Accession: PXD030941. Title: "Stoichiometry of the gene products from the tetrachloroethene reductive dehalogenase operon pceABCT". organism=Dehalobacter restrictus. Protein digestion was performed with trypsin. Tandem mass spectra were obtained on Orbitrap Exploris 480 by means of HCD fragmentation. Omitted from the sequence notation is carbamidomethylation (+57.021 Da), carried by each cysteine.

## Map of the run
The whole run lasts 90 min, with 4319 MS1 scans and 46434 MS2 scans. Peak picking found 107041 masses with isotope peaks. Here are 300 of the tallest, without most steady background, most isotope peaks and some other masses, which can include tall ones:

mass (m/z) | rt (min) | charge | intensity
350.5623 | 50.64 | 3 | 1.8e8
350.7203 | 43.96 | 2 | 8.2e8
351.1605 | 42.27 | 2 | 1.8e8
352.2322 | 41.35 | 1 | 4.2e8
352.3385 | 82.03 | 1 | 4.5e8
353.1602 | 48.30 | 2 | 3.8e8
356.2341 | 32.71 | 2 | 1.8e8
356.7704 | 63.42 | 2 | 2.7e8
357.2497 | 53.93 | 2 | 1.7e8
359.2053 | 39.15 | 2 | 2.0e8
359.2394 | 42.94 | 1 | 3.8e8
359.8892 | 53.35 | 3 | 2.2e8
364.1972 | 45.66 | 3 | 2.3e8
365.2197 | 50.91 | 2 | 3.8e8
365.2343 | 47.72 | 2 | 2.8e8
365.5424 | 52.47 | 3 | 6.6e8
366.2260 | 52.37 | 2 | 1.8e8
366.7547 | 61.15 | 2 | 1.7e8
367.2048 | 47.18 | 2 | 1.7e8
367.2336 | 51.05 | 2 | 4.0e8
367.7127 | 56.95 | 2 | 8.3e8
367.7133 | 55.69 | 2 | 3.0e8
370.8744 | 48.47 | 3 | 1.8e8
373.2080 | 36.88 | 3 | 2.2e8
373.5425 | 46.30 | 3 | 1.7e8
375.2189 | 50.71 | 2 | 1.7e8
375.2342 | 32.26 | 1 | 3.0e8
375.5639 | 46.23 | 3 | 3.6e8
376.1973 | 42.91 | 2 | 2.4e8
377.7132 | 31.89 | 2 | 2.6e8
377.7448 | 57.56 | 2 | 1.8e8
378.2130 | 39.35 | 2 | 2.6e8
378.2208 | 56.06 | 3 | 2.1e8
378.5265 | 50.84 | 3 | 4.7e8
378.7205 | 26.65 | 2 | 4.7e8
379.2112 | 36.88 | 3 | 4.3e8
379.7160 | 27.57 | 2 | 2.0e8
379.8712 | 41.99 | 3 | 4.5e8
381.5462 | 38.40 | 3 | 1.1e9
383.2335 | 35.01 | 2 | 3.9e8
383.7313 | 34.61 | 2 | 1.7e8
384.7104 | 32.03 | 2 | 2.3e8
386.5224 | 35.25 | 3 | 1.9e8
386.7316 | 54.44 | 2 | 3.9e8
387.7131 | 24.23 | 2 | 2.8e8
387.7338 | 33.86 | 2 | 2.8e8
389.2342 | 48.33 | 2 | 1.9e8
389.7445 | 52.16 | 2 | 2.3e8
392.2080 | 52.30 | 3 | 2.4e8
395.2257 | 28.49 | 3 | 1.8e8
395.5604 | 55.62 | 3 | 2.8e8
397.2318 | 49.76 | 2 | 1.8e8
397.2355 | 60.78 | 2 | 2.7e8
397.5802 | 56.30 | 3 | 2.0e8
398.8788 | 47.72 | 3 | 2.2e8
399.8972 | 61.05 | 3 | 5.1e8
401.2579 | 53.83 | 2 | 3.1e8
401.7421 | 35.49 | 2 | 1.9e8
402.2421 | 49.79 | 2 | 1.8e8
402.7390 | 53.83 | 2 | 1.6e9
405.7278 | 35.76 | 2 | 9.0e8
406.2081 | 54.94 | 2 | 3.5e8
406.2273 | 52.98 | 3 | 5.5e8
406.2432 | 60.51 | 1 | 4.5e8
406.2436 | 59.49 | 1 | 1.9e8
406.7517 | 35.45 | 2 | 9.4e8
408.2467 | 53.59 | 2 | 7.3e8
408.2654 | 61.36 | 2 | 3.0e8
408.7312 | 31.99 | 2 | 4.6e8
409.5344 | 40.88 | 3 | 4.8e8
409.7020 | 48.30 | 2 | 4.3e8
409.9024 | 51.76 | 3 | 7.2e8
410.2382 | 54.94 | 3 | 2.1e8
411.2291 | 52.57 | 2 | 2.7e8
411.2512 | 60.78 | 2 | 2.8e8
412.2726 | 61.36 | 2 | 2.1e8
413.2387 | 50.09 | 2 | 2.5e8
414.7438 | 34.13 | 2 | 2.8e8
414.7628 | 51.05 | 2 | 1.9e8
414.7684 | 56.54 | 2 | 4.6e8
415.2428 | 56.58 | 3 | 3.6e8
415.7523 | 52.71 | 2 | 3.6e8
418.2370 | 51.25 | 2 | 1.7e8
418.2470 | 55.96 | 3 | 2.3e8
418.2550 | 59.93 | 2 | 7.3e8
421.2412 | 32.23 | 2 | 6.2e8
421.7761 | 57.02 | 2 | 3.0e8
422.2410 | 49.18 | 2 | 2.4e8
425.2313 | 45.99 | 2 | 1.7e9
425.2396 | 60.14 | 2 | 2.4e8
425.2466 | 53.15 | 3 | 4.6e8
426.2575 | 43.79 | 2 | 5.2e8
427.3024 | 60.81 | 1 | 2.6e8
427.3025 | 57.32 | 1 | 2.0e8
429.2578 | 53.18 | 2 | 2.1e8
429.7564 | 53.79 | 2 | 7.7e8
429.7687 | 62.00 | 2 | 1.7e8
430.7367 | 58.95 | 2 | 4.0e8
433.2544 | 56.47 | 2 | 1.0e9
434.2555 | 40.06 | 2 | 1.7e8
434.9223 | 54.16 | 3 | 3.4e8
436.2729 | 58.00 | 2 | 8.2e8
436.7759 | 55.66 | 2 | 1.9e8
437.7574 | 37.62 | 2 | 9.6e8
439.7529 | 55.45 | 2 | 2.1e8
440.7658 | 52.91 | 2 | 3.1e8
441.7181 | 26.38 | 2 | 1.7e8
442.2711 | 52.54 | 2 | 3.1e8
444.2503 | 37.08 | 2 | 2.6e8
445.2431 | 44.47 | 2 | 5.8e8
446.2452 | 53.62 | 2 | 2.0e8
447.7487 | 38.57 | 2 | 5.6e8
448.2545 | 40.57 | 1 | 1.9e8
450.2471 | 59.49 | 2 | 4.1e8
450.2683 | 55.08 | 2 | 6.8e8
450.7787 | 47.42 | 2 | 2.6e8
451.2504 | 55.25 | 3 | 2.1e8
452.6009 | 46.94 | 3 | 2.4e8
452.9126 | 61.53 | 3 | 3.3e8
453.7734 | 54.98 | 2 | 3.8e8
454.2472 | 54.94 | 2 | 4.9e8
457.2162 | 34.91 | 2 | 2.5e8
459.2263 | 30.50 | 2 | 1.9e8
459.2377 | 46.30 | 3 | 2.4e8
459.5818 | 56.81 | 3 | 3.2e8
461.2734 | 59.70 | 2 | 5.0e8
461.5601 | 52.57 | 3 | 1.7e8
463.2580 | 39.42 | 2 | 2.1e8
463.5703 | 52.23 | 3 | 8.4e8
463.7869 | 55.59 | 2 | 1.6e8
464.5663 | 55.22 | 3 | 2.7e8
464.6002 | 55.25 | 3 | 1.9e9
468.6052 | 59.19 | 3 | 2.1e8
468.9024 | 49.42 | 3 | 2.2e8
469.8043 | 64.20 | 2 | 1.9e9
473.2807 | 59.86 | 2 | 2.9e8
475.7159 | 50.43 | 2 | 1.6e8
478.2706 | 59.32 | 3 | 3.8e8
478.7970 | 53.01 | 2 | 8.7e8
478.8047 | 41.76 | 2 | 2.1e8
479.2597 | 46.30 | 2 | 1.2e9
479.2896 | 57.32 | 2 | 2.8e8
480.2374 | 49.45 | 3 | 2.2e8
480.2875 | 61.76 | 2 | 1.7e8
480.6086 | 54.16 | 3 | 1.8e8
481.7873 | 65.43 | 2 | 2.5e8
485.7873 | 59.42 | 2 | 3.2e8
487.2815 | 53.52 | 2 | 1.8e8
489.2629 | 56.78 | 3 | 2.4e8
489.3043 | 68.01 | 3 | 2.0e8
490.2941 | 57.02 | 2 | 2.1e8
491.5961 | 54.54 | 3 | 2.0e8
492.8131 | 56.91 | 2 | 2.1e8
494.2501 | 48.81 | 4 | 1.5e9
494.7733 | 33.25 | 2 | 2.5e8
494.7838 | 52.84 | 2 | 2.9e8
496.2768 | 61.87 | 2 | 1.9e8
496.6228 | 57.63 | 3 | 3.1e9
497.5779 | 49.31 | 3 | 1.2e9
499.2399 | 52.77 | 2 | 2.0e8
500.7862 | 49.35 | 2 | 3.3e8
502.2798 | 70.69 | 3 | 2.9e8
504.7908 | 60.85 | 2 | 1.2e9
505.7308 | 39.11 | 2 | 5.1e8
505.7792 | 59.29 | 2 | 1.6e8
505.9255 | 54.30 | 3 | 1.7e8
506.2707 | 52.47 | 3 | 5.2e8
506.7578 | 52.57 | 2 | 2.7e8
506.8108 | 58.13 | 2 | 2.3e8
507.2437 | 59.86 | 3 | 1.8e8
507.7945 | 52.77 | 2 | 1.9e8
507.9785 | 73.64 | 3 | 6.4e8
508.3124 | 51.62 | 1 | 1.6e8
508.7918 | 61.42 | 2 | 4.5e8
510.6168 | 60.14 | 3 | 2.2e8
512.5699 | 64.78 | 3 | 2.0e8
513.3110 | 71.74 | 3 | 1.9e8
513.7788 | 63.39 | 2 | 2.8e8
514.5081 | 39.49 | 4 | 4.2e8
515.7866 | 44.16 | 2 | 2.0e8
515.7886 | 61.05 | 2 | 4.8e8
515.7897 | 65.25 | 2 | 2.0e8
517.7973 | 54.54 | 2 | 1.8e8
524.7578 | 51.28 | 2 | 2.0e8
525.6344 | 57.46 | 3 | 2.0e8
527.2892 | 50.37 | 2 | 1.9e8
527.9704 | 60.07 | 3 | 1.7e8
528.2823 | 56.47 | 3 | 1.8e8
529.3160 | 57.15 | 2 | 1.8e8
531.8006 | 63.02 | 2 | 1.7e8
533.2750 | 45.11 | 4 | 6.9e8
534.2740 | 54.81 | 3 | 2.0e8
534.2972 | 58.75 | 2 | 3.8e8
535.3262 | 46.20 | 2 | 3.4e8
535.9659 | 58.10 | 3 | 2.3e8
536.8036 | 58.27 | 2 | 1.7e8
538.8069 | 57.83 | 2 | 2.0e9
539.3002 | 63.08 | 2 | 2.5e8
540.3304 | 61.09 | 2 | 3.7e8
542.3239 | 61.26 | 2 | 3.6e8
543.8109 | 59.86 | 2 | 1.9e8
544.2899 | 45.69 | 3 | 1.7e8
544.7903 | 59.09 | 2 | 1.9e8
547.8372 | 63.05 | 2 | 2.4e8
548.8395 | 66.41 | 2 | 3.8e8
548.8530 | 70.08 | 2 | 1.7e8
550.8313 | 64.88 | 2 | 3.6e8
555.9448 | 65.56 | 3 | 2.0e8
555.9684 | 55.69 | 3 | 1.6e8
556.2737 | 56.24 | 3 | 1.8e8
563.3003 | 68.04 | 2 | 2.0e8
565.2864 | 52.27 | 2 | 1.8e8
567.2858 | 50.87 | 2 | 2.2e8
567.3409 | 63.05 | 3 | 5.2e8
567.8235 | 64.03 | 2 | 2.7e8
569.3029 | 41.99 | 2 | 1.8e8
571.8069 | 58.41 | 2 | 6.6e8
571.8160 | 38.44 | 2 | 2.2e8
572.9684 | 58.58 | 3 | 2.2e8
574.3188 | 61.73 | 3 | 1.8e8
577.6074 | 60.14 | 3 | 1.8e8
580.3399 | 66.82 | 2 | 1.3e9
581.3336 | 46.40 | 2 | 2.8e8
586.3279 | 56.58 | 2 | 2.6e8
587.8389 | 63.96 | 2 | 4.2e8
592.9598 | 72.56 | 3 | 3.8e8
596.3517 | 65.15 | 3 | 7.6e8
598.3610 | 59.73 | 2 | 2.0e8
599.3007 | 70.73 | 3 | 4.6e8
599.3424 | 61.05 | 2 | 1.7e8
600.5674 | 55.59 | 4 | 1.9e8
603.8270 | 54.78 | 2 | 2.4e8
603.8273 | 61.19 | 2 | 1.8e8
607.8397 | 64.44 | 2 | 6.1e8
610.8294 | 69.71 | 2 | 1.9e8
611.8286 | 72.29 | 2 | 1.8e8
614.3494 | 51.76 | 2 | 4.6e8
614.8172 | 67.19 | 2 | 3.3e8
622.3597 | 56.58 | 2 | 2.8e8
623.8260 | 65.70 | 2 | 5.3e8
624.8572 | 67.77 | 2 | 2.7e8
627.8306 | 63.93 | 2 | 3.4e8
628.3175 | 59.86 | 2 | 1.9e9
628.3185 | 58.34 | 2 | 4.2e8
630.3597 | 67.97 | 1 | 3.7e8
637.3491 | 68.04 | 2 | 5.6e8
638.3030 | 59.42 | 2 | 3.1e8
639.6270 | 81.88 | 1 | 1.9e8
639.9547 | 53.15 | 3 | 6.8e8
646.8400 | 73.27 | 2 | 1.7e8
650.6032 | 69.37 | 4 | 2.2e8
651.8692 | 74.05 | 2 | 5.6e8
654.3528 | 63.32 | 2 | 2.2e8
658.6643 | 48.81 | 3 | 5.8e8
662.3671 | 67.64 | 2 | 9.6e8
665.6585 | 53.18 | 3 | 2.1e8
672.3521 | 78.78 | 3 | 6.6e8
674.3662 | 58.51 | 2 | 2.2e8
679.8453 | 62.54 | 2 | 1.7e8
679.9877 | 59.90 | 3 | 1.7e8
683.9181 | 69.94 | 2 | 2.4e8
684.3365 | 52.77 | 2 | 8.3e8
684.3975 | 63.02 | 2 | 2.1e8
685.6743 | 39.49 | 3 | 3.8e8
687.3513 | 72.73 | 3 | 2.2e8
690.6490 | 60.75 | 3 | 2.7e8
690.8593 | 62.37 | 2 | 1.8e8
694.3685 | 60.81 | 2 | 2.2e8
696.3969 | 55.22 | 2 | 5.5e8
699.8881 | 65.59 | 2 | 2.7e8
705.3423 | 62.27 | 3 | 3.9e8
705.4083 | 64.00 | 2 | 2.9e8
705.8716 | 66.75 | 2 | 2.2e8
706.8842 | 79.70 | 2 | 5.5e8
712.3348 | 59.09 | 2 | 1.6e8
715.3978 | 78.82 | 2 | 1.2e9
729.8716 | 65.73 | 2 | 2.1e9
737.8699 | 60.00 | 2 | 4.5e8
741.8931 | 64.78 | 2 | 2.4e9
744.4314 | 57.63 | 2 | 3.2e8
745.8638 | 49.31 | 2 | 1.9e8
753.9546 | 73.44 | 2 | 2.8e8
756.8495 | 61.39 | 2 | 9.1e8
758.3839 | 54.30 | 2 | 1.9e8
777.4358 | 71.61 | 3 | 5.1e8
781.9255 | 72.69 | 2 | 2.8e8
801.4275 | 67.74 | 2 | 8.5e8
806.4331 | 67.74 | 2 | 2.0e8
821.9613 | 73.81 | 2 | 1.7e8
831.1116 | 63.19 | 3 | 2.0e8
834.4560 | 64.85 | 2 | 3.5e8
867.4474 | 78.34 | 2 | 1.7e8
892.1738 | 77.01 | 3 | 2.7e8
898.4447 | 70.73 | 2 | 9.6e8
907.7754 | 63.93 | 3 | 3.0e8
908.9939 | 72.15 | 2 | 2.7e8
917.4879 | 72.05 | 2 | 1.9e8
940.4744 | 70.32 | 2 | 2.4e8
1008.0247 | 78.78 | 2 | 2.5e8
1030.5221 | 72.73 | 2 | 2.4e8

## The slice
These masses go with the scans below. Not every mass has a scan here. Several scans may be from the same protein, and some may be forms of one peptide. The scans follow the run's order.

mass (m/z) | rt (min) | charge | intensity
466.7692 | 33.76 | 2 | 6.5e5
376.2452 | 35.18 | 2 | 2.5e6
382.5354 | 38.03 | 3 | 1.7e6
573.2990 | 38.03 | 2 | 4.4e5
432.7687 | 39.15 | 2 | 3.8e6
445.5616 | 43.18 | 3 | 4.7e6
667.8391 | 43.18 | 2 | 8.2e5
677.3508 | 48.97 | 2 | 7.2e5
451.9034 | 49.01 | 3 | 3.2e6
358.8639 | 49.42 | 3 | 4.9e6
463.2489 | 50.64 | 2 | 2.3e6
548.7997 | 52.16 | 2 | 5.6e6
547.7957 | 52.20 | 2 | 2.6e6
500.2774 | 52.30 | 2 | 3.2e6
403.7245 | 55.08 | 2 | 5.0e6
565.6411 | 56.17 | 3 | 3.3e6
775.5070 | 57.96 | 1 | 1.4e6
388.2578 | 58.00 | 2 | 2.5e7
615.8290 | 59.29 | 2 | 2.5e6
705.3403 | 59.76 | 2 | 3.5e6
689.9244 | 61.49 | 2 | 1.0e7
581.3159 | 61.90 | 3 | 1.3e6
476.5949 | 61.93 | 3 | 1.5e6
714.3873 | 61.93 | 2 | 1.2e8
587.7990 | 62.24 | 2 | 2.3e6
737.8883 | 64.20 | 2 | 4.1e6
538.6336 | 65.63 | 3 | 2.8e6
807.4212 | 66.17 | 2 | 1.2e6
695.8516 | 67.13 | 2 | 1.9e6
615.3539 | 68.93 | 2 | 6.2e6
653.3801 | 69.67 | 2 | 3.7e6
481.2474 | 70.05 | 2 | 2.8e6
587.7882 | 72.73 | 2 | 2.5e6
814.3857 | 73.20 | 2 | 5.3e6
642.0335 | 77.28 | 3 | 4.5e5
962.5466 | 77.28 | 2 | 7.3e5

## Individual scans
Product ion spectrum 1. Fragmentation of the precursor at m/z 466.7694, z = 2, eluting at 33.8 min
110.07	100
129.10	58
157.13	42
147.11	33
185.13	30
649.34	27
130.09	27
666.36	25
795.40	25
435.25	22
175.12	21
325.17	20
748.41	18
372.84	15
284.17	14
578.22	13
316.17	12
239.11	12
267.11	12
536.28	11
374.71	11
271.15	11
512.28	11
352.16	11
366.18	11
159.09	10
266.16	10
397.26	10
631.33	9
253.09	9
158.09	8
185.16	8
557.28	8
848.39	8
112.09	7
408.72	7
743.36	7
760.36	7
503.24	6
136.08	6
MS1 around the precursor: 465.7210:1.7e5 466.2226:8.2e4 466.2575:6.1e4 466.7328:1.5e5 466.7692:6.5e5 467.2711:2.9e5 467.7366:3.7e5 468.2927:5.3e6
Leading candidate: ALVHDIHK
Est. probability: 0.99
From: Homoserine dehydrogenase (GQ588_09135, A0A857DK76)
Identified fragments: 110.07 = imm. H; 129.10 = y1-H2O; 130.09 = y1-NH3; 147.11 = y1; 157.13 = a2; 185.13 = b2; 253.09 = internal HD; 266.16 = y2-H2O; 284.17 = y2; 316.17 = y5-H2O++; 325.17 = y5++; 352.16 = internal VHD; 366.18 = internal HDI; 374.71 = y6++; 397.26 = y3; 503.24 = internal HDIH; 512.28 = y4; 536.28 = b5; 631.33 = y5-H2O; 649.34 = y5; 748.41 = y6

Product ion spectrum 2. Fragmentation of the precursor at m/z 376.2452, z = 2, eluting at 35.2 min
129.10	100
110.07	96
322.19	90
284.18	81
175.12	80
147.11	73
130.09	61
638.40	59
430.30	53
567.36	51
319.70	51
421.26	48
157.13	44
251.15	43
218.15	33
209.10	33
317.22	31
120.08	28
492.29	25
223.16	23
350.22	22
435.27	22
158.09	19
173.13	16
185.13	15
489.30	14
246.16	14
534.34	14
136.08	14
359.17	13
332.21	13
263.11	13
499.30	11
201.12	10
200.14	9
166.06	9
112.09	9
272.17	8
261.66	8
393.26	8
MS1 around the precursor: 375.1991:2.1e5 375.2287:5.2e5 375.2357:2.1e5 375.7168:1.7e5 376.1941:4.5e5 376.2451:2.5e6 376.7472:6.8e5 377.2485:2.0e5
Leading candidate: IAHLVAK
Est. probability: 0.99
From: ATP-dependent DNA helicase (pcrA, A0A857DKK3)
Identified fragments: 110.07 = imm. H; 129.10 = y1-H2O; 130.09 = y1-NH3; 147.11 = y1; 157.13 = a2; 185.13 = b2; 200.14 = y2-H2O; 201.12 = y2-NH3; 209.10 = internal AH; 218.15 = y2; 223.16 = internal HL-CO; 251.15 = internal HL; 284.18 = y5++; 317.22 = y3; 319.70 = y6++; 322.19 = b3; 350.22 = internal HLV; 421.26 = internal AHLV; 430.30 = y4; 435.27 = b4; 534.34 = b5; 567.36 = y5; 638.40 = y6

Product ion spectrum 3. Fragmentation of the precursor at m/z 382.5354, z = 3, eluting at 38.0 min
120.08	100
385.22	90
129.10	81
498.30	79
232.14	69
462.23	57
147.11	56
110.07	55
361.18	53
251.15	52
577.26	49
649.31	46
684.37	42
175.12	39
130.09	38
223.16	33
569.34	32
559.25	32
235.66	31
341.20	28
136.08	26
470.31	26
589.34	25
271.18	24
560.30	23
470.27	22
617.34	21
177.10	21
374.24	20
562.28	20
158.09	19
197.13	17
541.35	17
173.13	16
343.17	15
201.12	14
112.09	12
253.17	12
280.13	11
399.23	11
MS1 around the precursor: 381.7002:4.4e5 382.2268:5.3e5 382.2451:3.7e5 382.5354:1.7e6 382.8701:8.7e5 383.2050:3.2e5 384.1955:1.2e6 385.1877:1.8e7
Leading candidate: IRDLADTEGR
Est. probability: 0.99
From: ATP-dependent DNA helicase (pcrA, A0A857DKK3)
Identified fragments: 112.09 = imm. R-NH3; 158.09 = y1-NH3; 175.12 = y1; 232.14 = y2; 253.17 = b2-NH3; 280.13 = y5-H2O++; 343.17 = y3-H2O; 361.18 = y3; 385.22 = b3; 462.23 = y4; 470.31 = a4; 498.30 = b4; 541.35 = a5; 559.25 = y5-H2O; 569.34 = b5; 577.26 = y5; 684.37 = b6

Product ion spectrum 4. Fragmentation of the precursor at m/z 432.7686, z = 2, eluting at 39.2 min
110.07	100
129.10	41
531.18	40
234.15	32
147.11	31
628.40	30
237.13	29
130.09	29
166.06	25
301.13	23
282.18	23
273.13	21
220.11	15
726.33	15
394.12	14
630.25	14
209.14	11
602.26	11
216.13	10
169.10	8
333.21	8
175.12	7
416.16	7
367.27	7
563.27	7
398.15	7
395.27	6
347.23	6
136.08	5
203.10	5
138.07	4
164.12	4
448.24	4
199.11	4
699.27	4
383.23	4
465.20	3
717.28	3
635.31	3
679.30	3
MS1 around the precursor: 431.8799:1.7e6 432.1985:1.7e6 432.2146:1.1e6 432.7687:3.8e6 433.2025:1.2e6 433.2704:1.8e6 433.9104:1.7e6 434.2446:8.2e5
Leading candidate: VHPALISK
Est. probability: 0.99
From: Homoserine dehydrogenase (GQ588_09135, A0A857DK76)
Identified fragments: 110.07 = imm. H; 129.10 = y1-H2O; 130.09 = y1-NH3; 147.11 = y1; 169.10 = internal PA; 209.14 = a2; 216.13 = y2-H2O; 234.15 = y2; 237.13 = b2; 282.18 = internal PAL; 347.23 = y3; 383.23 = y7++; 395.27 = internal PALI; 628.40 = y6

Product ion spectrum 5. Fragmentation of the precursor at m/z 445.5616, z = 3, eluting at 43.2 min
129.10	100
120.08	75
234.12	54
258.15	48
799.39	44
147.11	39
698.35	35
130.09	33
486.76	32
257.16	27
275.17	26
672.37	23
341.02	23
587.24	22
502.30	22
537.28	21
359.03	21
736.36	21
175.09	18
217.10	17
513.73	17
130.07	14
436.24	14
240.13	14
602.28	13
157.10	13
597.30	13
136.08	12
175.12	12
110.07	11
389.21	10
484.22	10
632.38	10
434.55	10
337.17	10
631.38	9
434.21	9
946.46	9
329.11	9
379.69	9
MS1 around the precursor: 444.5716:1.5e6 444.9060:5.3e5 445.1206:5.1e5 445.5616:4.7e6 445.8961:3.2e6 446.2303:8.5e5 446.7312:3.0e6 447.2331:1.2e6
Leading candidate: NFTTIRPDDQK
Est. probability: 0.99
From: STAS/SEC14 domain-containing protein (GQ588_11860, A0A857DJ17)
Identified fragments: 120.08 = imm. F; 129.10 = y1-H2O; 130.09 = y1-NH3; 147.11 = y1; 234.12 = a2; 257.16 = y2-H2O; 258.15 = y2-NH3; 275.17 = y2; 379.69 = y6++; 436.24 = y7++; 484.22 = internal RPDD; 486.76 = y8++; 537.28 = y9++; 602.28 = y5

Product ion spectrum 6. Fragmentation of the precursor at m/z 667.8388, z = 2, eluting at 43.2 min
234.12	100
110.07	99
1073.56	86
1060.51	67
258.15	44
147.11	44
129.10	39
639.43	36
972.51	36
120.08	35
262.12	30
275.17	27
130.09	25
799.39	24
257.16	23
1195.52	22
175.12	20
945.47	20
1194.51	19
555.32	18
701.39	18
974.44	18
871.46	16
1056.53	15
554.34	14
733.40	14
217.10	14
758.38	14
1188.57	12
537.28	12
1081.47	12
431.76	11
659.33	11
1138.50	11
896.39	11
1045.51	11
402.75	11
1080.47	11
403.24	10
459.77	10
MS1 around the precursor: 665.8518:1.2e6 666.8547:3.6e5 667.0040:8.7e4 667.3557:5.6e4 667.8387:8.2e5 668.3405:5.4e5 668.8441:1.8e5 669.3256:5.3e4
Same neutral mass as scan 5, at another charge and at about the same time. Shared peaks include that scan's y1, y2 and y9++.
Leading candidate: NFTTIRPDDQK
Est. probability: 0.99
From: STAS/SEC14 domain-containing protein (GQ588_11860, A0A857DJ17)
Identified fragments: 120.08 = imm. F; 129.10 = y1-H2O; 130.09 = y1-NH3; 147.11 = y1; 234.12 = a2; 257.16 = y2-H2O; 258.15 = y2-NH3; 262.12 = b2; 275.17 = y2; 537.28 = y9++; 659.33 = precursor-NH3++; 733.40 = b6; 758.38 = y6; 871.46 = y7; 945.47 = b8; 972.51 = y8; 1056.53 = y9-NH3; 1060.51 = b9; 1073.56 = y9; 1188.57 = b10

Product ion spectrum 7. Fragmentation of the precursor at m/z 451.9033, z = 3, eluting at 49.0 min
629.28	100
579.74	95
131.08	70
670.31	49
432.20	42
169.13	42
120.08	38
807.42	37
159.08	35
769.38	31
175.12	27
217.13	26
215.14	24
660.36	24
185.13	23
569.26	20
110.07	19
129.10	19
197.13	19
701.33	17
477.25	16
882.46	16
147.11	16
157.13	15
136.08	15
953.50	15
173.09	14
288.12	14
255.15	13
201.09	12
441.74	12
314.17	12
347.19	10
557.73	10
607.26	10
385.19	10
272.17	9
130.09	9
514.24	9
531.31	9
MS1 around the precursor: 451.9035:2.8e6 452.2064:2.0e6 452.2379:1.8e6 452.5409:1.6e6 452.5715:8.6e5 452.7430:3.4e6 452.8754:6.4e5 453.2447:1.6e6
Leading candidate: SAEIALVTHPCR
Est. probability: 0.99
From: Homoserine dehydrogenase (GQ588_09135, A0A857DK76)
Identified fragments: 110.07 = imm. H; 131.08 = a2; 159.08 = b2; 175.12 = y1; 288.12 = b3; 314.17 = internal AEI; 385.19 = y6++; 432.20 = y3; 441.74 = y7++; 477.25 = y8++; 569.26 = y4; 670.31 = y5; 769.38 = y6; 882.46 = y7; 953.50 = y8

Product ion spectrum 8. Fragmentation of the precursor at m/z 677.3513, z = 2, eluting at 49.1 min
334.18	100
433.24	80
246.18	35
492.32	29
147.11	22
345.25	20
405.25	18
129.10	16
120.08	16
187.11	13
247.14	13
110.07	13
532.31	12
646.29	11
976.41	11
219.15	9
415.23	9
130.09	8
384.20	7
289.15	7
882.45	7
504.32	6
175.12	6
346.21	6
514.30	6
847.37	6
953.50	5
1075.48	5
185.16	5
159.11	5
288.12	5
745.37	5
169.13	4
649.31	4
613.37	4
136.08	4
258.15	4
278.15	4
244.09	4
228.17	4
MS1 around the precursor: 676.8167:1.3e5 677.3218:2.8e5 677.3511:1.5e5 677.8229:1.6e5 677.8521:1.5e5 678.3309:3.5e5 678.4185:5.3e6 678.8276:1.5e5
Same neutral mass as scan 7, in a different charge state and at about the same time. Recurring here: that scan's b3, y1, y7 and y8.
Leading candidate: SAEIALVTHPCR
Est. probability: 0.90
From: Homoserine dehydrogenase (GQ588_09135, A0A857DK76)
Identified fragments: 110.07 = imm. H; 175.12 = y1; 288.12 = b3; 882.45 = y7; 953.50 = y8

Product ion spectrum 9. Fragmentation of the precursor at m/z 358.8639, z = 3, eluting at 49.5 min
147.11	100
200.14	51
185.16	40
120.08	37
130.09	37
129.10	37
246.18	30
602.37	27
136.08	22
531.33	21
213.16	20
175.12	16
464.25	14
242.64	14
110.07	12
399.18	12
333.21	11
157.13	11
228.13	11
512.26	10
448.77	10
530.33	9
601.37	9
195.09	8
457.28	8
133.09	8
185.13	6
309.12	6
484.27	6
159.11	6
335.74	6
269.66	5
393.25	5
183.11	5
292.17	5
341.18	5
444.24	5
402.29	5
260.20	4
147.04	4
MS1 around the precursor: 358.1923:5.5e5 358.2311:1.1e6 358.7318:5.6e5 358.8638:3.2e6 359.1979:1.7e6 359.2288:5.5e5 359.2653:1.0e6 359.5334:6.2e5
Leading candidate: FGHGIVMSVK
Est. probability: 0.99
From: ATP-dependent DNA helicase (pcrA, A0A857DKK3)
Identified fragments: 110.07 = imm. H; 120.08 = imm. F; 129.10 = y1-H2O; 130.09 = y1-NH3; 147.11 = y1; 185.16 = internal IV-CO; 195.09 = internal GH; 213.16 = internal IV; 246.18 = y2; 333.21 = y3; 399.18 = b4; 464.25 = y4; 484.27 = a5; 512.26 = b5

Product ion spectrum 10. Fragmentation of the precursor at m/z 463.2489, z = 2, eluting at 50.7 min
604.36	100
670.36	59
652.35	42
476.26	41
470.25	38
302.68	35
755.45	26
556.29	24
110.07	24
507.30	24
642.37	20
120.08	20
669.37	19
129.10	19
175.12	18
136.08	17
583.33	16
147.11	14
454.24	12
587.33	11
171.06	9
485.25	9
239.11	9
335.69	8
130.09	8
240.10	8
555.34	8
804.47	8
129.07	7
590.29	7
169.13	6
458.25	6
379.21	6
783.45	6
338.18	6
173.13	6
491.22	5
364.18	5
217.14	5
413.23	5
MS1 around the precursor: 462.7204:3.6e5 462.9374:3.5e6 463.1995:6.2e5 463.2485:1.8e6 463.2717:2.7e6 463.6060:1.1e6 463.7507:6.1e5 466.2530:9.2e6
Leading candidate: QQIAFYR
Est. probability: 0.99
From: Flagellar protein FlgN (GQ588_11750, A0A857DIZ8)
Identified fragments: 120.08 = imm. F; 136.08 = imm. Y; 175.12 = y1; 239.11 = b2-H2O; 240.10 = b2-NH3; 338.18 = y2; 454.24 = precursor-H2O++; 485.25 = y3; 556.29 = y4; 669.37 = y5

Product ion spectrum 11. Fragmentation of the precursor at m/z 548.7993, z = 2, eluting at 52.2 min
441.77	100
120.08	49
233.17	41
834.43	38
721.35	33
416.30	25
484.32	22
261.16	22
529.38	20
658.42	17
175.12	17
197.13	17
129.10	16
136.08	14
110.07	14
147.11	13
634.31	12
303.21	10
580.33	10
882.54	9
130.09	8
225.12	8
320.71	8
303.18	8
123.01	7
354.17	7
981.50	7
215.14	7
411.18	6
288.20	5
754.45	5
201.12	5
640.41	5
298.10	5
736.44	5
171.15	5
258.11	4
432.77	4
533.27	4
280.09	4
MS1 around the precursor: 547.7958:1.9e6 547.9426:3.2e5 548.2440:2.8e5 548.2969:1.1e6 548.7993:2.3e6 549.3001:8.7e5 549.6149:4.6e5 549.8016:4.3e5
Leading candidate: LFLSTTEQR as its M+2 isotope
Est. probability: 0.99
From: ATP-dependent DNA helicase (pcrA, A0A857DKK3)
Identified fragments: 120.08 = imm. F; 175.12 = y1; 233.17 = a2; 261.16 = b2; 303.18 = y2; 533.27 = y4; 721.35 = y6; 834.43 = y7; 981.50 = y8

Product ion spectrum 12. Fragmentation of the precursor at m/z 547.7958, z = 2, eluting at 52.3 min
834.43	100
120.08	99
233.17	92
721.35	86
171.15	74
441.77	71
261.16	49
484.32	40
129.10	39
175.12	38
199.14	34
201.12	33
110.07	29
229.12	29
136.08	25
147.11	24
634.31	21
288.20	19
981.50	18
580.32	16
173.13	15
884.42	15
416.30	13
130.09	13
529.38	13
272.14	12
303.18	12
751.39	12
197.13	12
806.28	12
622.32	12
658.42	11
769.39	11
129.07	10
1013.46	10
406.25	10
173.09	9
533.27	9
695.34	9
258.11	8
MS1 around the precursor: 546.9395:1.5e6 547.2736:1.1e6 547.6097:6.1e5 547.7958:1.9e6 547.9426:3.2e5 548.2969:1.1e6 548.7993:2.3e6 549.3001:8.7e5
Leading candidate: LFLSTTEQR
Est. probability: 0.99
From: ATP-dependent DNA helicase (pcrA, A0A857DKK3)
Identified fragments: 120.08 = imm. F; 173.13 = internal LS-CO; 175.12 = y1; 201.12 = internal LS; 233.17 = a2; 258.11 = internal EQ; 261.16 = b2; 303.18 = y2; 533.27 = y4; 634.31 = y5; 721.35 = y6; 834.43 = y7; 981.50 = y8

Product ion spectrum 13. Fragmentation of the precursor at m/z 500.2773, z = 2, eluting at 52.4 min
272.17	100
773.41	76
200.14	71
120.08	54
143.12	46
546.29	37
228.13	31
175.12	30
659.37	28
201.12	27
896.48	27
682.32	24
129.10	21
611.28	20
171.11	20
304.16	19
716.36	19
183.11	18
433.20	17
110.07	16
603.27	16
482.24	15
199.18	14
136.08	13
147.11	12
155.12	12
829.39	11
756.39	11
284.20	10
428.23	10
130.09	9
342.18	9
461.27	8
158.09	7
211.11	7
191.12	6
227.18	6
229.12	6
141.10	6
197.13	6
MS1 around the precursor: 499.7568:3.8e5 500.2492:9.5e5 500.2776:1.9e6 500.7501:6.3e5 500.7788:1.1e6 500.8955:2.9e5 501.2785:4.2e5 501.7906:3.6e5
Leading candidate: GIILTDDPR
Est. probability: 0.99
From: Homoserine dehydrogenase (GQ588_09135, A0A857DK76)
Identified fragments: 143.12 = a2; 158.09 = y1-NH3; 171.11 = b2; 175.12 = y1; 272.17 = y2; 284.20 = b3; 603.27 = y5; 716.36 = y6
Probably co-isolated: GLFAEGYSR/2 at m/z 500.25, with 482.24 = y4; 611.28 = y5; 682.32 = y6; 829.39 = y7

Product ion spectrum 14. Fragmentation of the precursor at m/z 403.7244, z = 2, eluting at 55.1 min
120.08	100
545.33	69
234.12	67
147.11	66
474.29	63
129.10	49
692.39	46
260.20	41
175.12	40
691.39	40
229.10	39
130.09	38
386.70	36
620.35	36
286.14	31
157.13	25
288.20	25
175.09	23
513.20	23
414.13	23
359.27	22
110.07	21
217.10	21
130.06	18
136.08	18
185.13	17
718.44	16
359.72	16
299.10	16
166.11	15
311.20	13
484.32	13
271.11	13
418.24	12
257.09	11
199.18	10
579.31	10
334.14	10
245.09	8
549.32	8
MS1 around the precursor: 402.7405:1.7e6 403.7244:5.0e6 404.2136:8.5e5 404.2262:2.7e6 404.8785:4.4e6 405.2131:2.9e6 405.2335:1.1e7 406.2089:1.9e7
Leading candidate: NFADVLK
Est. probability: 0.99
From: Homoserine dehydrogenase (GQ588_09135, A0A857DK76)
Identified fragments: 120.08 = imm. F; 129.10 = y1-H2O; 130.09 = y1-NH3; 147.11 = y1; 234.12 = a2; 245.09 = b2-NH3; 260.20 = y2; 286.14 = internal ADV; 334.14 = internal FAD; 359.27 = y3; 474.29 = y4; 545.33 = y5; 692.39 = y6

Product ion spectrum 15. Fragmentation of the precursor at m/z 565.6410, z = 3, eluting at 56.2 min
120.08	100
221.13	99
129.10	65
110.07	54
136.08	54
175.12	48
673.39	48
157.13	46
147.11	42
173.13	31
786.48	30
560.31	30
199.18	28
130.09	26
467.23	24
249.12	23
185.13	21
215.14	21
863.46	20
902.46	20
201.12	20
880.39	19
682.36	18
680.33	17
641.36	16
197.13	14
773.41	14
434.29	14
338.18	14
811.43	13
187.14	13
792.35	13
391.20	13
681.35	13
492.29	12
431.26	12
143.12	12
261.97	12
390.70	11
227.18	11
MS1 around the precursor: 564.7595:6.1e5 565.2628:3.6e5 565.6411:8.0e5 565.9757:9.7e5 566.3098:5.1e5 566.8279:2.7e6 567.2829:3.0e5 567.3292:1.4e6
Leading candidate: SLHEVNTQLLENAVK
Est. probability: 0.99
From: Flagellar protein FlgN (GQ588_11750, A0A857DIZ8)
Identified fragments: 110.07 = imm. H; 129.10 = y1-H2O; 130.09 = y1-NH3; 147.11 = y1; 173.13 = a2; 201.12 = b2; 338.18 = b3; 391.20 = b7++; 431.26 = y4; 467.23 = b4; 560.31 = y5; 673.39 = y6; 786.48 = y7

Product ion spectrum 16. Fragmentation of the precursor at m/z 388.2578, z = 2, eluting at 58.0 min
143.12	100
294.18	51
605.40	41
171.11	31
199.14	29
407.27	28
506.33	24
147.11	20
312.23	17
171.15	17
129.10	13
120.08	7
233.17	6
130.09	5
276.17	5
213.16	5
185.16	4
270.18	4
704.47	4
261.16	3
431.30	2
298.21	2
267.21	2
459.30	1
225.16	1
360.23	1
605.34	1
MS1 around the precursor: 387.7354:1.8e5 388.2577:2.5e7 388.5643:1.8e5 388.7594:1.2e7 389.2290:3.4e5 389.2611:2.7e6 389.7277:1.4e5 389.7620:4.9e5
Leading candidate: AVVVIFK
Est. probability: 0.99
From: STAS/SEC14 domain-containing protein (GQ588_11860, A0A857DJ17)
Identified fragments: 120.08 = imm. F; 129.10 = y1-H2O; 130.09 = y1-NH3; 143.12 = a2; 147.11 = y1; 171.11 = b2; 171.15 = internal VV-CO; 185.16 = internal VI-CO; 199.14 = internal VV; 213.16 = internal VI; 233.17 = internal IF-CO; 261.16 = internal IF; 270.18 = b3; 276.17 = y2-H2O; 294.18 = y2; 298.21 = internal VVV; 312.23 = internal VVI; 360.23 = internal VIF; 407.27 = y3; 459.30 = internal VVIF; 506.33 = y4; 605.40 = y5; 704.47 = y6

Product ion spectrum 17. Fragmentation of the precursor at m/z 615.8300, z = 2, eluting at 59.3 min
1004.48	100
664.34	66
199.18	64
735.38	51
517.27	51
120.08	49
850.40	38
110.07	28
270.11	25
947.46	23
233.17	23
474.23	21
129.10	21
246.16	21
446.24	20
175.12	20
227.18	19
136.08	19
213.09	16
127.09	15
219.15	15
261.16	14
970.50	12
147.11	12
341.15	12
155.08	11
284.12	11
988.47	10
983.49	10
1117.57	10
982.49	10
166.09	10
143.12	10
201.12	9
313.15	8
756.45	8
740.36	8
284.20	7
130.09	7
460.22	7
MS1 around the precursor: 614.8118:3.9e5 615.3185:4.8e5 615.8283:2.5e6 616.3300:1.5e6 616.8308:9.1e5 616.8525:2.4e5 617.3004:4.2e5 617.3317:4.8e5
Leading candidate: LLGPDAFAAEAR
Est. probability: 0.99
From: ATP-dependent DNA helicase (pcrA, A0A857DKK3)
Identified fragments: 120.08 = imm. F; 127.09 = internal GP-CO; 155.08 = internal GP; 175.12 = y1; 199.18 = a2; 213.09 = internal PD; 227.18 = b2; 246.16 = y2; 270.11 = internal GPD; 284.12 = internal PDA; 284.20 = b3; 341.15 = internal GPDA; 446.24 = y4; 474.23 = y9++; 517.27 = y5; 664.34 = y6; 735.38 = y7; 850.40 = y8; 947.46 = y9; 1004.48 = y10; 1117.57 = y11

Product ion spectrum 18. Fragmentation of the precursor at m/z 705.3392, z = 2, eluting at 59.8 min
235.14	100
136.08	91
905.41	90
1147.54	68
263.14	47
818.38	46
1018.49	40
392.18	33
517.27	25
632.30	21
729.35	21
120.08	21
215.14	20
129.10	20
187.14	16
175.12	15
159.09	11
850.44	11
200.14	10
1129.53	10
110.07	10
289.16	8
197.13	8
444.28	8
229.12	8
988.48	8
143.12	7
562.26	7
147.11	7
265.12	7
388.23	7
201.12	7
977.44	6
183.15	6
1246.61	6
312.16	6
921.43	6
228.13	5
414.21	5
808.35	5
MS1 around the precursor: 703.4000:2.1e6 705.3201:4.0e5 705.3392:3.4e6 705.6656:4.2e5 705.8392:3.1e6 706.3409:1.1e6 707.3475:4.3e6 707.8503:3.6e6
Leading candidate: YVEISWDEVNR
Est. probability: 0.99
From: STAS/SEC14 domain-containing protein (GQ588_11860, A0A857DJ17)
Identified fragments: 136.08 = imm. Y; 159.09 = imm. W; 175.12 = y1; 201.12 = internal IS; 229.12 = internal VE; 235.14 = a2; 263.14 = b2; 289.16 = y2; 388.23 = y3; 392.18 = b3; 517.27 = y4; 632.30 = y5; 818.38 = y6; 905.41 = y7; 1018.49 = y8; 1129.53 = y9-H2O; 1147.54 = y9; 1246.61 = y10

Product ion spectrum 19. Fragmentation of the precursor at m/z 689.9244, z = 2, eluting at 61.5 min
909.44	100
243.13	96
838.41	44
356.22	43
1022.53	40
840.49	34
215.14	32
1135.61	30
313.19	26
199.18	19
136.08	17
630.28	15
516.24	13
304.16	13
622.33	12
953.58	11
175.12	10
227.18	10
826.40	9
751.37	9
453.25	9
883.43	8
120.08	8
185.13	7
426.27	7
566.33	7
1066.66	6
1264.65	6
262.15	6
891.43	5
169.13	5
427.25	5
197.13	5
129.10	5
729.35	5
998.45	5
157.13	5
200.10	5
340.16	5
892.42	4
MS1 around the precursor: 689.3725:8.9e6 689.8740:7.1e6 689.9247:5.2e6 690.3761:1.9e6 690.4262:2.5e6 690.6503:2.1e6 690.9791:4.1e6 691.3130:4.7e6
Leading candidate: IAQILPQNIIQK
Est. probability: 0.90
From: STAS/SEC14 domain-containing protein (GQ588_11860, A0A857DJ17)
Identified fragments: 129.10 = y1-H2O; 157.13 = a2; 185.13 = b2; 313.19 = b3; 426.27 = b4; 840.49 = y7; 953.58 = y8; 1066.66 = y9
Probably co-isolated: IELIASENFVSR/2 at m/z 689.37, with 175.12 = y1; 243.13 = b2; 262.15 = y2; 356.22 = b3; 622.33 = y5; 751.37 = y6; 838.41 = y7; 909.44 = y8; 1022.53 = y9; 1135.61 = y10; 1264.65 = y11

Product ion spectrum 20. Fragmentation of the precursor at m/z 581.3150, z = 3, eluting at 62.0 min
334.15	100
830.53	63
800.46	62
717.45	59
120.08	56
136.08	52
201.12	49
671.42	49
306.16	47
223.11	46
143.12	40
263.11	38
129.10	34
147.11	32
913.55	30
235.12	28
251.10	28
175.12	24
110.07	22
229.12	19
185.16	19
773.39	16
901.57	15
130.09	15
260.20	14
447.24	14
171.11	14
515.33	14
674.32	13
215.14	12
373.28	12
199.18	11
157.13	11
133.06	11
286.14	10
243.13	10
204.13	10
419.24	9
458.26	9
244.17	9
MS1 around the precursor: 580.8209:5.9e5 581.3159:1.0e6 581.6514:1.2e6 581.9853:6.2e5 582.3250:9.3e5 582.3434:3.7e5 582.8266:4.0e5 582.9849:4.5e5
Leading candidate: DLLAQNGEELLEAAKK
Est. probability: 0.50
From: Homoserine dehydrogenase (GQ588_09135, A0A857DK76), if the peptide is right
Identified fragments: 129.10 = y1-H2O; 130.09 = y1-NH3; 147.11 = y1; 201.12 = a2; 229.12 = b2

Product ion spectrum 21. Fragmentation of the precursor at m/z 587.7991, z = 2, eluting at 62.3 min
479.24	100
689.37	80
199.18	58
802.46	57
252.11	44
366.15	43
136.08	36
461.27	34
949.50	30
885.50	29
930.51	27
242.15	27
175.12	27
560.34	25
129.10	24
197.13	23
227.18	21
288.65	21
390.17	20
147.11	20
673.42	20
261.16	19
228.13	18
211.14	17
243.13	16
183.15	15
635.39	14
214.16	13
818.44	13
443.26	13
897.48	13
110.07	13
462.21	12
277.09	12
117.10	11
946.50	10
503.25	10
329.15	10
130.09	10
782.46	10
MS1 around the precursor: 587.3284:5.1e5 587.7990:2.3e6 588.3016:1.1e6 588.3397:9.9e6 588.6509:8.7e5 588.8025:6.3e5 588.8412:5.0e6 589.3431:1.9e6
Leading candidate: YNDFAILYR
Est. probability: 0.90
From: ATP-dependent DNA helicase (pcrA, A0A857DKK3)
Identified fragments: 136.08 = imm. Y; 175.12 = y1; 635.39 = y5; 782.46 = y6; 897.48 = y7
Probably co-isolated: LLM(+15.99)ELVSLNK/2 at m/z 588.34, with 147.11 = y1; 227.18 = b2; 261.16 = y2; 461.27 = y4; 503.25 = b4; 560.34 = y5; 673.42 = y6; 802.46 = y7; 949.50 = y8

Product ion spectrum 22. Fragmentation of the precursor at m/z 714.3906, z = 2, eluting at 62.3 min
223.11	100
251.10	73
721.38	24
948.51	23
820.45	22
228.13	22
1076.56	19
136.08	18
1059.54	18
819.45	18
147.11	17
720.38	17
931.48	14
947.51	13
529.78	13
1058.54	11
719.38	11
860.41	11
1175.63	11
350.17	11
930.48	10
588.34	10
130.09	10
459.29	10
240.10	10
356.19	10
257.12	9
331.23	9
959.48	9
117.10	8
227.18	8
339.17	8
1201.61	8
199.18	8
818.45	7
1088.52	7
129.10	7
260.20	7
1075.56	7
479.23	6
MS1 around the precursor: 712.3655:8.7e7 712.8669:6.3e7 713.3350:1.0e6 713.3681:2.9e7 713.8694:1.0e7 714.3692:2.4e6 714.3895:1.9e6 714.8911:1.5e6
Leading candidate: ILLEVGQLEEER
Est. probability: 0.90
From: Flagellar protein FlgN (GQ588_11750, A0A857DIZ8)
Identified fragments: 199.18 = a2; 227.18 = b2; 860.41 = y7; 959.48 = y8; 1088.52 = y9; 1201.61 = y10

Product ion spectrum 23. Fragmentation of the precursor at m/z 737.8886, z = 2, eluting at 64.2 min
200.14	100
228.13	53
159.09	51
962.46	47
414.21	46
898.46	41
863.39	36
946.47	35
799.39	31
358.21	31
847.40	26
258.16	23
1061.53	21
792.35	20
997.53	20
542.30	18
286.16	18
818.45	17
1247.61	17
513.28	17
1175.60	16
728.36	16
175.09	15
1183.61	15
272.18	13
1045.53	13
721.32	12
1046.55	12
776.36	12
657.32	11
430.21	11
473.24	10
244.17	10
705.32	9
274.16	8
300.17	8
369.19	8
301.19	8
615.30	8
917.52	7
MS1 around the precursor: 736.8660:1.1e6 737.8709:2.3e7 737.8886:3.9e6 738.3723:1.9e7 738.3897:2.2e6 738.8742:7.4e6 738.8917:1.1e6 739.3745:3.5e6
Leading candidate: WLEEVYIPQAAR
Est. probability: 0.90
From: STAS/SEC14 domain-containing protein (GQ588_11860, A0A857DJ17)
Identified fragments: 159.09 = imm. W; 272.18 = a2; 300.17 = b2; 542.30 = y5; 657.32 = b5; 818.45 = y7; 917.52 = y8; 1175.60 = y10

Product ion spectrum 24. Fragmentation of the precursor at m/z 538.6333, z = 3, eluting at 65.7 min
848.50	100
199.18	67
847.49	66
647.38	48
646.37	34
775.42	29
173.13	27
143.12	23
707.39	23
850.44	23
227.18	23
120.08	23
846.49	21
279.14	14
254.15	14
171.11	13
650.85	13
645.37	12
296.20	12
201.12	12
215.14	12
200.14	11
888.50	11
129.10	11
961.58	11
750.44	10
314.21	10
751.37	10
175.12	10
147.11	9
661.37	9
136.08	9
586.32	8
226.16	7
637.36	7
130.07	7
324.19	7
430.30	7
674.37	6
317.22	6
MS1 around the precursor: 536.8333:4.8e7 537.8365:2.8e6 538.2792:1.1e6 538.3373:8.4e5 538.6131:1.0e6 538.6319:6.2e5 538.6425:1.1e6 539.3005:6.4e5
Leading candidate: SLLEQVLLEEERR
Est. probability: 0.85
From: ATP-dependent DNA helicase (pcrA, A0A857DKK3)
Identified fragments: 173.13 = a2; 175.12 = y1; 201.12 = b2; 296.20 = b3-H2O; 314.21 = b3; 586.32 = y9++; 650.85 = y10++; 707.39 = y11++

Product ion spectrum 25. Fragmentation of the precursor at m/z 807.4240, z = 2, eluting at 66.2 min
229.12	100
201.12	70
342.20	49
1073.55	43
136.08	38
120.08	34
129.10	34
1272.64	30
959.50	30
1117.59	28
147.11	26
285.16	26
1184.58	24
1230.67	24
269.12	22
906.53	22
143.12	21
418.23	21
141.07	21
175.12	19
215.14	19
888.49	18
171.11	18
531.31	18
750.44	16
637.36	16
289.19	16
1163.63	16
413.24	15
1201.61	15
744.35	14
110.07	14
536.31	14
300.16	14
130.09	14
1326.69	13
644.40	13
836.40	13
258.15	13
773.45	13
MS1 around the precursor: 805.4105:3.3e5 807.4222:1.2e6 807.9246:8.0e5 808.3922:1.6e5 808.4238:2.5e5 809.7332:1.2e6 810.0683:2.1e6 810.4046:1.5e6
Leading candidate: DLLAQNGEELLEAAK
Est. probability: 0.99
From: Homoserine dehydrogenase (GQ588_09135, A0A857DK76)
Identified fragments: 129.10 = y1-H2O; 130.09 = y1-NH3; 147.11 = y1; 201.12 = a2; 229.12 = b2; 289.19 = y3; 342.20 = b3; 413.24 = b4; 418.23 = y4; 531.31 = y5; 644.40 = y6; 773.45 = y7; 959.50 = y9; 1073.55 = y10; 1184.58 = y11-NH3; 1201.61 = y11; 1272.64 = y12
Probably co-isolated: GTQYEQGVLTFIEK/2 at m/z 806.91, with 536.31 = y4; 637.36 = y5; 750.44 = y6; 906.53 = y8; 1163.63 = y10; 1326.69 = y11

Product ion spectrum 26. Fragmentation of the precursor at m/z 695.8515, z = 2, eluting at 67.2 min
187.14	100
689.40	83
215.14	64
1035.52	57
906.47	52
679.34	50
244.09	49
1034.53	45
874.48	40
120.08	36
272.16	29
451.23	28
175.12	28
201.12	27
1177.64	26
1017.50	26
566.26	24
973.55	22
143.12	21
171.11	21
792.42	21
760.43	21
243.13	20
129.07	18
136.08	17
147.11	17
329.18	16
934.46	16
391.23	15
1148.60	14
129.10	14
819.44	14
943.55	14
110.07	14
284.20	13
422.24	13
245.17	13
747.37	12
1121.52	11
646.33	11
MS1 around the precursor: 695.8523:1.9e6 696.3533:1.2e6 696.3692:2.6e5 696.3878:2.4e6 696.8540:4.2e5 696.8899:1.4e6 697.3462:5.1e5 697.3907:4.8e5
Leading candidate: GADIQNILDFER
Est. probability: 0.99
From: ATP-dependent DNA helicase (pcrA, A0A857DKK3)
Identified fragments: 120.08 = imm. F; 129.07 = b2; 175.12 = y1; 244.09 = b3; 451.23 = y3; 566.26 = y4; 679.34 = y5; 792.42 = y6; 906.47 = y7; 1017.50 = y8-NH3; 1034.53 = y8
Probably co-isolated: TLGFVNAPGLFQK/2 at m/z 696.39, with 147.11 = y1; 215.14 = b2; 272.16 = b3; 422.24 = y3; 689.40 = y6; 760.43 = y7; 874.48 = y8; 973.55 = y9; 1177.64 = y11

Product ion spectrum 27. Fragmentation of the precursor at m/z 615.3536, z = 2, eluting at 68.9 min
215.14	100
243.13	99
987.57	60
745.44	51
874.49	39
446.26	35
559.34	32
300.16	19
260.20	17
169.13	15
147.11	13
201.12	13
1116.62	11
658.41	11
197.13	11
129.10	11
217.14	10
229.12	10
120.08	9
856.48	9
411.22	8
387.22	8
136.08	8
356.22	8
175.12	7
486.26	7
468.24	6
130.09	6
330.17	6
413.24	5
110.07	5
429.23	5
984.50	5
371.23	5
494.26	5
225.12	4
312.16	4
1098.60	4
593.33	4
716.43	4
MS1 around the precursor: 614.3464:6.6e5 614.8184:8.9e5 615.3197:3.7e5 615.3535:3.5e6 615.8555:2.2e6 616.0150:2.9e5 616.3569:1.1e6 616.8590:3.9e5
Leading candidate: LELESVIGELK
Est. probability: 0.99
From: Flagellar protein FlgN (GQ588_11750, A0A857DIZ8)
Identified fragments: 129.10 = y1-H2O; 130.09 = y1-NH3; 147.11 = y1; 215.14 = a2; 225.12 = b2-H2O; 243.13 = b2; 260.20 = y2; 300.16 = internal IGE; 312.16 = internal LES-H2O; 330.17 = internal LES; 356.22 = b3; 371.23 = y3-H2O; 413.24 = internal IGEL; 429.23 = y4-NH3; 446.26 = y4; 559.34 = y5; 658.41 = y6; 745.44 = y7; 856.48 = y8-H2O; 874.49 = y8; 987.57 = y9; 1098.60 = y10-H2O; 1116.62 = y10

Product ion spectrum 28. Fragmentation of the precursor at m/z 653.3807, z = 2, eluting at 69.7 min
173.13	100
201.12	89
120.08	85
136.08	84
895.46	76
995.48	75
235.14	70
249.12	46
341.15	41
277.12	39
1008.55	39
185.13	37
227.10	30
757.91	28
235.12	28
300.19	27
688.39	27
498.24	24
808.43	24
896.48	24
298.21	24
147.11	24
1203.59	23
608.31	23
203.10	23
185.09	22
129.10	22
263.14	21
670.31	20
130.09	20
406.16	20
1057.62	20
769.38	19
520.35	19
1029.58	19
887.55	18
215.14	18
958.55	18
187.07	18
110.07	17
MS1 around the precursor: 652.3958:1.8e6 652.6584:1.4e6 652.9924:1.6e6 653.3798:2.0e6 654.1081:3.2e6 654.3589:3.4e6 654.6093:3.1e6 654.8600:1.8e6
Leading candidate: LAILSSLAFNTR
Est. probability: 0.90
From: Homoserine dehydrogenase (GQ588_09135, A0A857DK76)
Identified fragments: 120.08 = imm. F; 185.13 = b2; 298.21 = b3; 608.31 = y5; 808.43 = y7; 895.46 = y8; 1008.55 = y9

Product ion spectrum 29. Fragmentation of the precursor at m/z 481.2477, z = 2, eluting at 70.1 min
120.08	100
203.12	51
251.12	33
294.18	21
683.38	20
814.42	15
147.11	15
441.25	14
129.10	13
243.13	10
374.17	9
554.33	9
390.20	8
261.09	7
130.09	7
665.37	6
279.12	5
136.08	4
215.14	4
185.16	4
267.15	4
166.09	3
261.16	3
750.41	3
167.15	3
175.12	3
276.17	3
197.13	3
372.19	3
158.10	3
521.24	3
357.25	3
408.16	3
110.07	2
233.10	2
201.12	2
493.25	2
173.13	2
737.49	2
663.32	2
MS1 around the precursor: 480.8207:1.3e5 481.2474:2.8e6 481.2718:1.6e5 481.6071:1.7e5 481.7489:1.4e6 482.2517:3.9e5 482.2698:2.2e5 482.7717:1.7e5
Leading candidate: FMELFFK
Est. probability: 0.99
From: HD domain-containing protein (GQ588_12105, A0A857DKT5)
Identified fragments: 120.08 = imm. F; 129.10 = y1-H2O; 130.09 = y1-NH3; 147.11 = y1; 215.14 = internal EL-CO; 233.10 = internal ME-CO; 243.13 = internal EL; 251.12 = a2; 261.09 = internal ME; 261.16 = internal LF; 276.17 = y2-H2O; 279.12 = b2; 294.18 = y2; 372.19 = internal ELF-H2O; 374.17 = internal MEL; 390.20 = internal ELF; 408.16 = b3; 441.25 = y3; 493.25 = a4; 521.24 = b4; 554.33 = y4; 665.37 = y5-H2O; 683.38 = y5; 814.42 = y6

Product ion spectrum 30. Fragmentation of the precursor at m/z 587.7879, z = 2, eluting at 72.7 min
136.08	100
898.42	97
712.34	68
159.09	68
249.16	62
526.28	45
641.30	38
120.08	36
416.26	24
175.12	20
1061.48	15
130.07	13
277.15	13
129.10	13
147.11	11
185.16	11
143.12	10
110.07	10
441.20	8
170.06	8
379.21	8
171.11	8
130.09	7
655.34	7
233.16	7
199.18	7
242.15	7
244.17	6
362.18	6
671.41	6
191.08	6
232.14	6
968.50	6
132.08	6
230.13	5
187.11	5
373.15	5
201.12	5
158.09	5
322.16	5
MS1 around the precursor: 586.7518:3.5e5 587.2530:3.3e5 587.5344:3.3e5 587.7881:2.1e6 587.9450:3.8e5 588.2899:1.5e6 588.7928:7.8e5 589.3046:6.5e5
Leading candidate: LYWADFFGR
Est. probability: 0.99
From: Flagellar protein FlgN (GQ588_11750, A0A857DIZ8)
Identified fragments: 120.08 = imm. F; 136.08 = imm. Y; 158.09 = y1-NH3; 159.09 = imm. W; 175.12 = y1; 232.14 = y2; 249.16 = a2; 277.15 = b2; 362.18 = y3-NH3; 373.15 = internal WAD; 379.21 = y3; 441.20 = y7-NH3++; 526.28 = y4; 641.30 = y5; 712.34 = y6; 898.42 = y7; 1061.48 = y8

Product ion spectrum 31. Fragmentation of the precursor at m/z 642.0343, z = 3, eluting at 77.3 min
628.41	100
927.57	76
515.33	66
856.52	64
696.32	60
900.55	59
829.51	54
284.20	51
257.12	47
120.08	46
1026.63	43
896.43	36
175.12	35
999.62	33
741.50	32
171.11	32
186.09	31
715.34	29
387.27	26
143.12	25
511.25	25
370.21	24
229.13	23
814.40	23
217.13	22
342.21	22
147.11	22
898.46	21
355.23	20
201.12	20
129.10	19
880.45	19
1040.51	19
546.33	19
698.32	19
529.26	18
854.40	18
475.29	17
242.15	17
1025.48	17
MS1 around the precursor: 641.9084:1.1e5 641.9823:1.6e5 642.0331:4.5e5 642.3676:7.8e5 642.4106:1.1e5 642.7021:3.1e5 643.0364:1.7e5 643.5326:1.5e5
Leading candidate: GAGALPTGSSVVADIIQIVR
Est. probability: 0.99
From: Homoserine dehydrogenase (GQ588_09135, A0A857DK76)
Identified fragments: 175.12 = y1; 186.09 = b3; 229.13 = a4; 242.15 = internal IQ; 257.12 = b4; 342.21 = a5; 355.23 = internal IIQ; 370.21 = b5; 387.27 = y3; 515.33 = y4; 529.26 = internal PTGSSV; 628.41 = y5; 741.50 = y6; 856.52 = y7; 880.45 = b11-H2O; 898.46 = b11; 927.57 = y8; 1026.63 = y9
Probably co-isolated: GLIVAGLLASLAGK/2 at m/z 641.91, with 147.11 = y1; 171.11 = b2; 284.20 = b3; 475.29 = y5; 546.33 = y6; 829.51 = y9; 900.55 = y10; 999.62 = y11

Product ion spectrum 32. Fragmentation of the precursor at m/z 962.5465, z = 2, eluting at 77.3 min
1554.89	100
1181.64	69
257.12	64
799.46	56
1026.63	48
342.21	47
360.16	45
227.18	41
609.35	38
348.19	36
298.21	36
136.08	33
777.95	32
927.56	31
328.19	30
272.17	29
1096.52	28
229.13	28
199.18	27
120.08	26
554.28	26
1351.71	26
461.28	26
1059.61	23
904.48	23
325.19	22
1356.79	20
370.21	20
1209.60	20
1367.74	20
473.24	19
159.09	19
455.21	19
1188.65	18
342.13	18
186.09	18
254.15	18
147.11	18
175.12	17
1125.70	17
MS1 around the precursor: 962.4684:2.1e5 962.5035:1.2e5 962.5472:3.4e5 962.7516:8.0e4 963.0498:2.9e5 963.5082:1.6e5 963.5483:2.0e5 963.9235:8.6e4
Same neutral mass as scan 31, at another charge and at about the same time. Shared peaks include that scan's b3, b4, b5, y1, y8 and y9.
Leading candidate: GAGALPTGSSVVADIIQIVR
Est. probability: 0.90
From: Homoserine dehydrogenase (GQ588_09135, A0A857DK76)
Identified fragments: 175.12 = y1; 186.09 = b3; 229.13 = a4; 257.12 = b4; 342.21 = a5; 370.21 = b5; 777.95 = y15++; 927.56 = y8; 1026.63 = y9; 1125.70 = y10; 1356.79 = y13; 1554.89 = y15
Probably co-isolated: ILAYLYEFLPEDIVVK/2 at m/z 963.04, with 147.11 = y1; 227.18 = b2; 298.21 = b3; 461.28 = b4; 799.46 = y7; 1059.61 = y9; 1188.65 = y10; 1351.71 = y11

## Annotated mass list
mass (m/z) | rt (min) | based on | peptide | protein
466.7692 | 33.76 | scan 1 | ALVHDIHK | Homoserine dehydrogenase (A0A857DK76)
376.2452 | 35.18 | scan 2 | IAHLVAK | pcrA
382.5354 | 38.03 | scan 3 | IRDLADTEGR | pcrA
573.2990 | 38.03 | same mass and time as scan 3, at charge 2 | IRDLADTEGR | pcrA
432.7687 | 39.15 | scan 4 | VHPALISK | Homoserine dehydrogenase (A0A857DK76)
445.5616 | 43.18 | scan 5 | NFTTIRPDDQK | STAS/SEC14 domain-containing protein (A0A857DJ17)
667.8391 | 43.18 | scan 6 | NFTTIRPDDQK | STAS/SEC14 domain-containing protein (A0A857DJ17)
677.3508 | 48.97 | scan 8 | SAEIALVTHPCR | Homoserine dehydrogenase (A0A857DK76)
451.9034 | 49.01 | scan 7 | SAEIALVTHPCR | Homoserine dehydrogenase (A0A857DK76)
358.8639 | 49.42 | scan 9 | FGHGIVMSVK | pcrA
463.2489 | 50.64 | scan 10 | QQIAFYR | Flagellar protein FlgN (A0A857DIZ8)
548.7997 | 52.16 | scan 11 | LFLSTTEQR as its M+2 isotope | pcrA
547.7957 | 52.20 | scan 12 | LFLSTTEQR | pcrA
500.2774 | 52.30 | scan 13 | GIILTDDPR | Homoserine dehydrogenase (A0A857DK76)
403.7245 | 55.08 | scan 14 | NFADVLK | Homoserine dehydrogenase (A0A857DK76)
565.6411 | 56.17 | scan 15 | SLHEVNTQLLENAVK | Flagellar protein FlgN (A0A857DIZ8)
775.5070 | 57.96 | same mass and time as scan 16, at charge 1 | AVVVIFK | STAS/SEC14 domain-containing protein (A0A857DJ17)
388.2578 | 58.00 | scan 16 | AVVVIFK | STAS/SEC14 domain-containing protein (A0A857DJ17)
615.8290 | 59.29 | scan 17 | LLGPDAFAAEAR | pcrA
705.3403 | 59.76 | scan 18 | YVEISWDEVNR | STAS/SEC14 domain-containing protein (A0A857DJ17)
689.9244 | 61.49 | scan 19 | IAQILPQNIIQK | STAS/SEC14 domain-containing protein (A0A857DJ17)
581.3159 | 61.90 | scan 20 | DLLAQNGEELLEAAKK (uncertain) | Homoserine dehydrogenase (A0A857DK76), if the peptide is right
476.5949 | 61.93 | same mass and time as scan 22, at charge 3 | ILLEVGQLEEER | Flagellar protein FlgN (A0A857DIZ8)
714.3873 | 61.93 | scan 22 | ILLEVGQLEEER | Flagellar protein FlgN (A0A857DIZ8)
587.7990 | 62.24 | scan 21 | YNDFAILYR | pcrA
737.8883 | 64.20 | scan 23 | WLEEVYIPQAAR | STAS/SEC14 domain-containing protein (A0A857DJ17)
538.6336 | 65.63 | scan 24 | SLLEQVLLEEERR | pcrA
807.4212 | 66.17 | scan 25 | DLLAQNGEELLEAAK | Homoserine dehydrogenase (A0A857DK76)
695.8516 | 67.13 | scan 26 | GADIQNILDFER | pcrA
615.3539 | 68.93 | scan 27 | LELESVIGELK | Flagellar protein FlgN (A0A857DIZ8)
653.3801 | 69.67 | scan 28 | LAILSSLAFNTR | Homoserine dehydrogenase (A0A857DK76)
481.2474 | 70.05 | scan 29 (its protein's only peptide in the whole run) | FMELFFK | HD domain-containing protein (A0A857DKT5) (rests on one peptide)
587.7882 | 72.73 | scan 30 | LYWADFFGR | Flagellar protein FlgN (A0A857DIZ8)
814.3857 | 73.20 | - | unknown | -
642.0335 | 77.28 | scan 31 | GAGALPTGSSVVADIIQIVR | Homoserine dehydrogenase (A0A857DK76)
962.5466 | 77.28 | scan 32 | GAGALPTGSSVVADIIQIVR | Homoserine dehydrogenase (A0A857DK76)

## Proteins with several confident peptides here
- Scans 1, 4, 7, 8, 13, 14, 25, 28, 31 and 32: 8 peptides of Homoserine dehydrogenase (GQ588_09135, A0A857DK76). These scans cover residues 42-49, 56-64, 105-119, 174-180, 205-216, 262-269, 299-318 and 387-398 of its 431 residues. Scan 20 may belong here too.
- Scans 2, 3, 9, 11, 12, 17, 21, 24 and 26: 8 peptides of ATP-dependent DNA helicase (pcrA, A0A857DKK3). These scans cover residues 40-46, 150-161, 256-267, 335-344, 346-354, 595-607, 620-628 and 719-728 of its 757 residues.
- Scans 5, 6, 16, 18, 19 and 23: 5 peptides of STAS/SEC14 domain-containing protein (GQ588_11860, A0A857DJ17). These scans cover residues 8-25, 58-80 and 86-97 of its 129 residues.
- Scans 10, 15, 22, 27 and 30: 5 peptides of Flagellar protein FlgN (GQ588_11750, A0A857DIZ8). These scans cover residues 14-20, 51-71 and 97-122 of its 161 residues.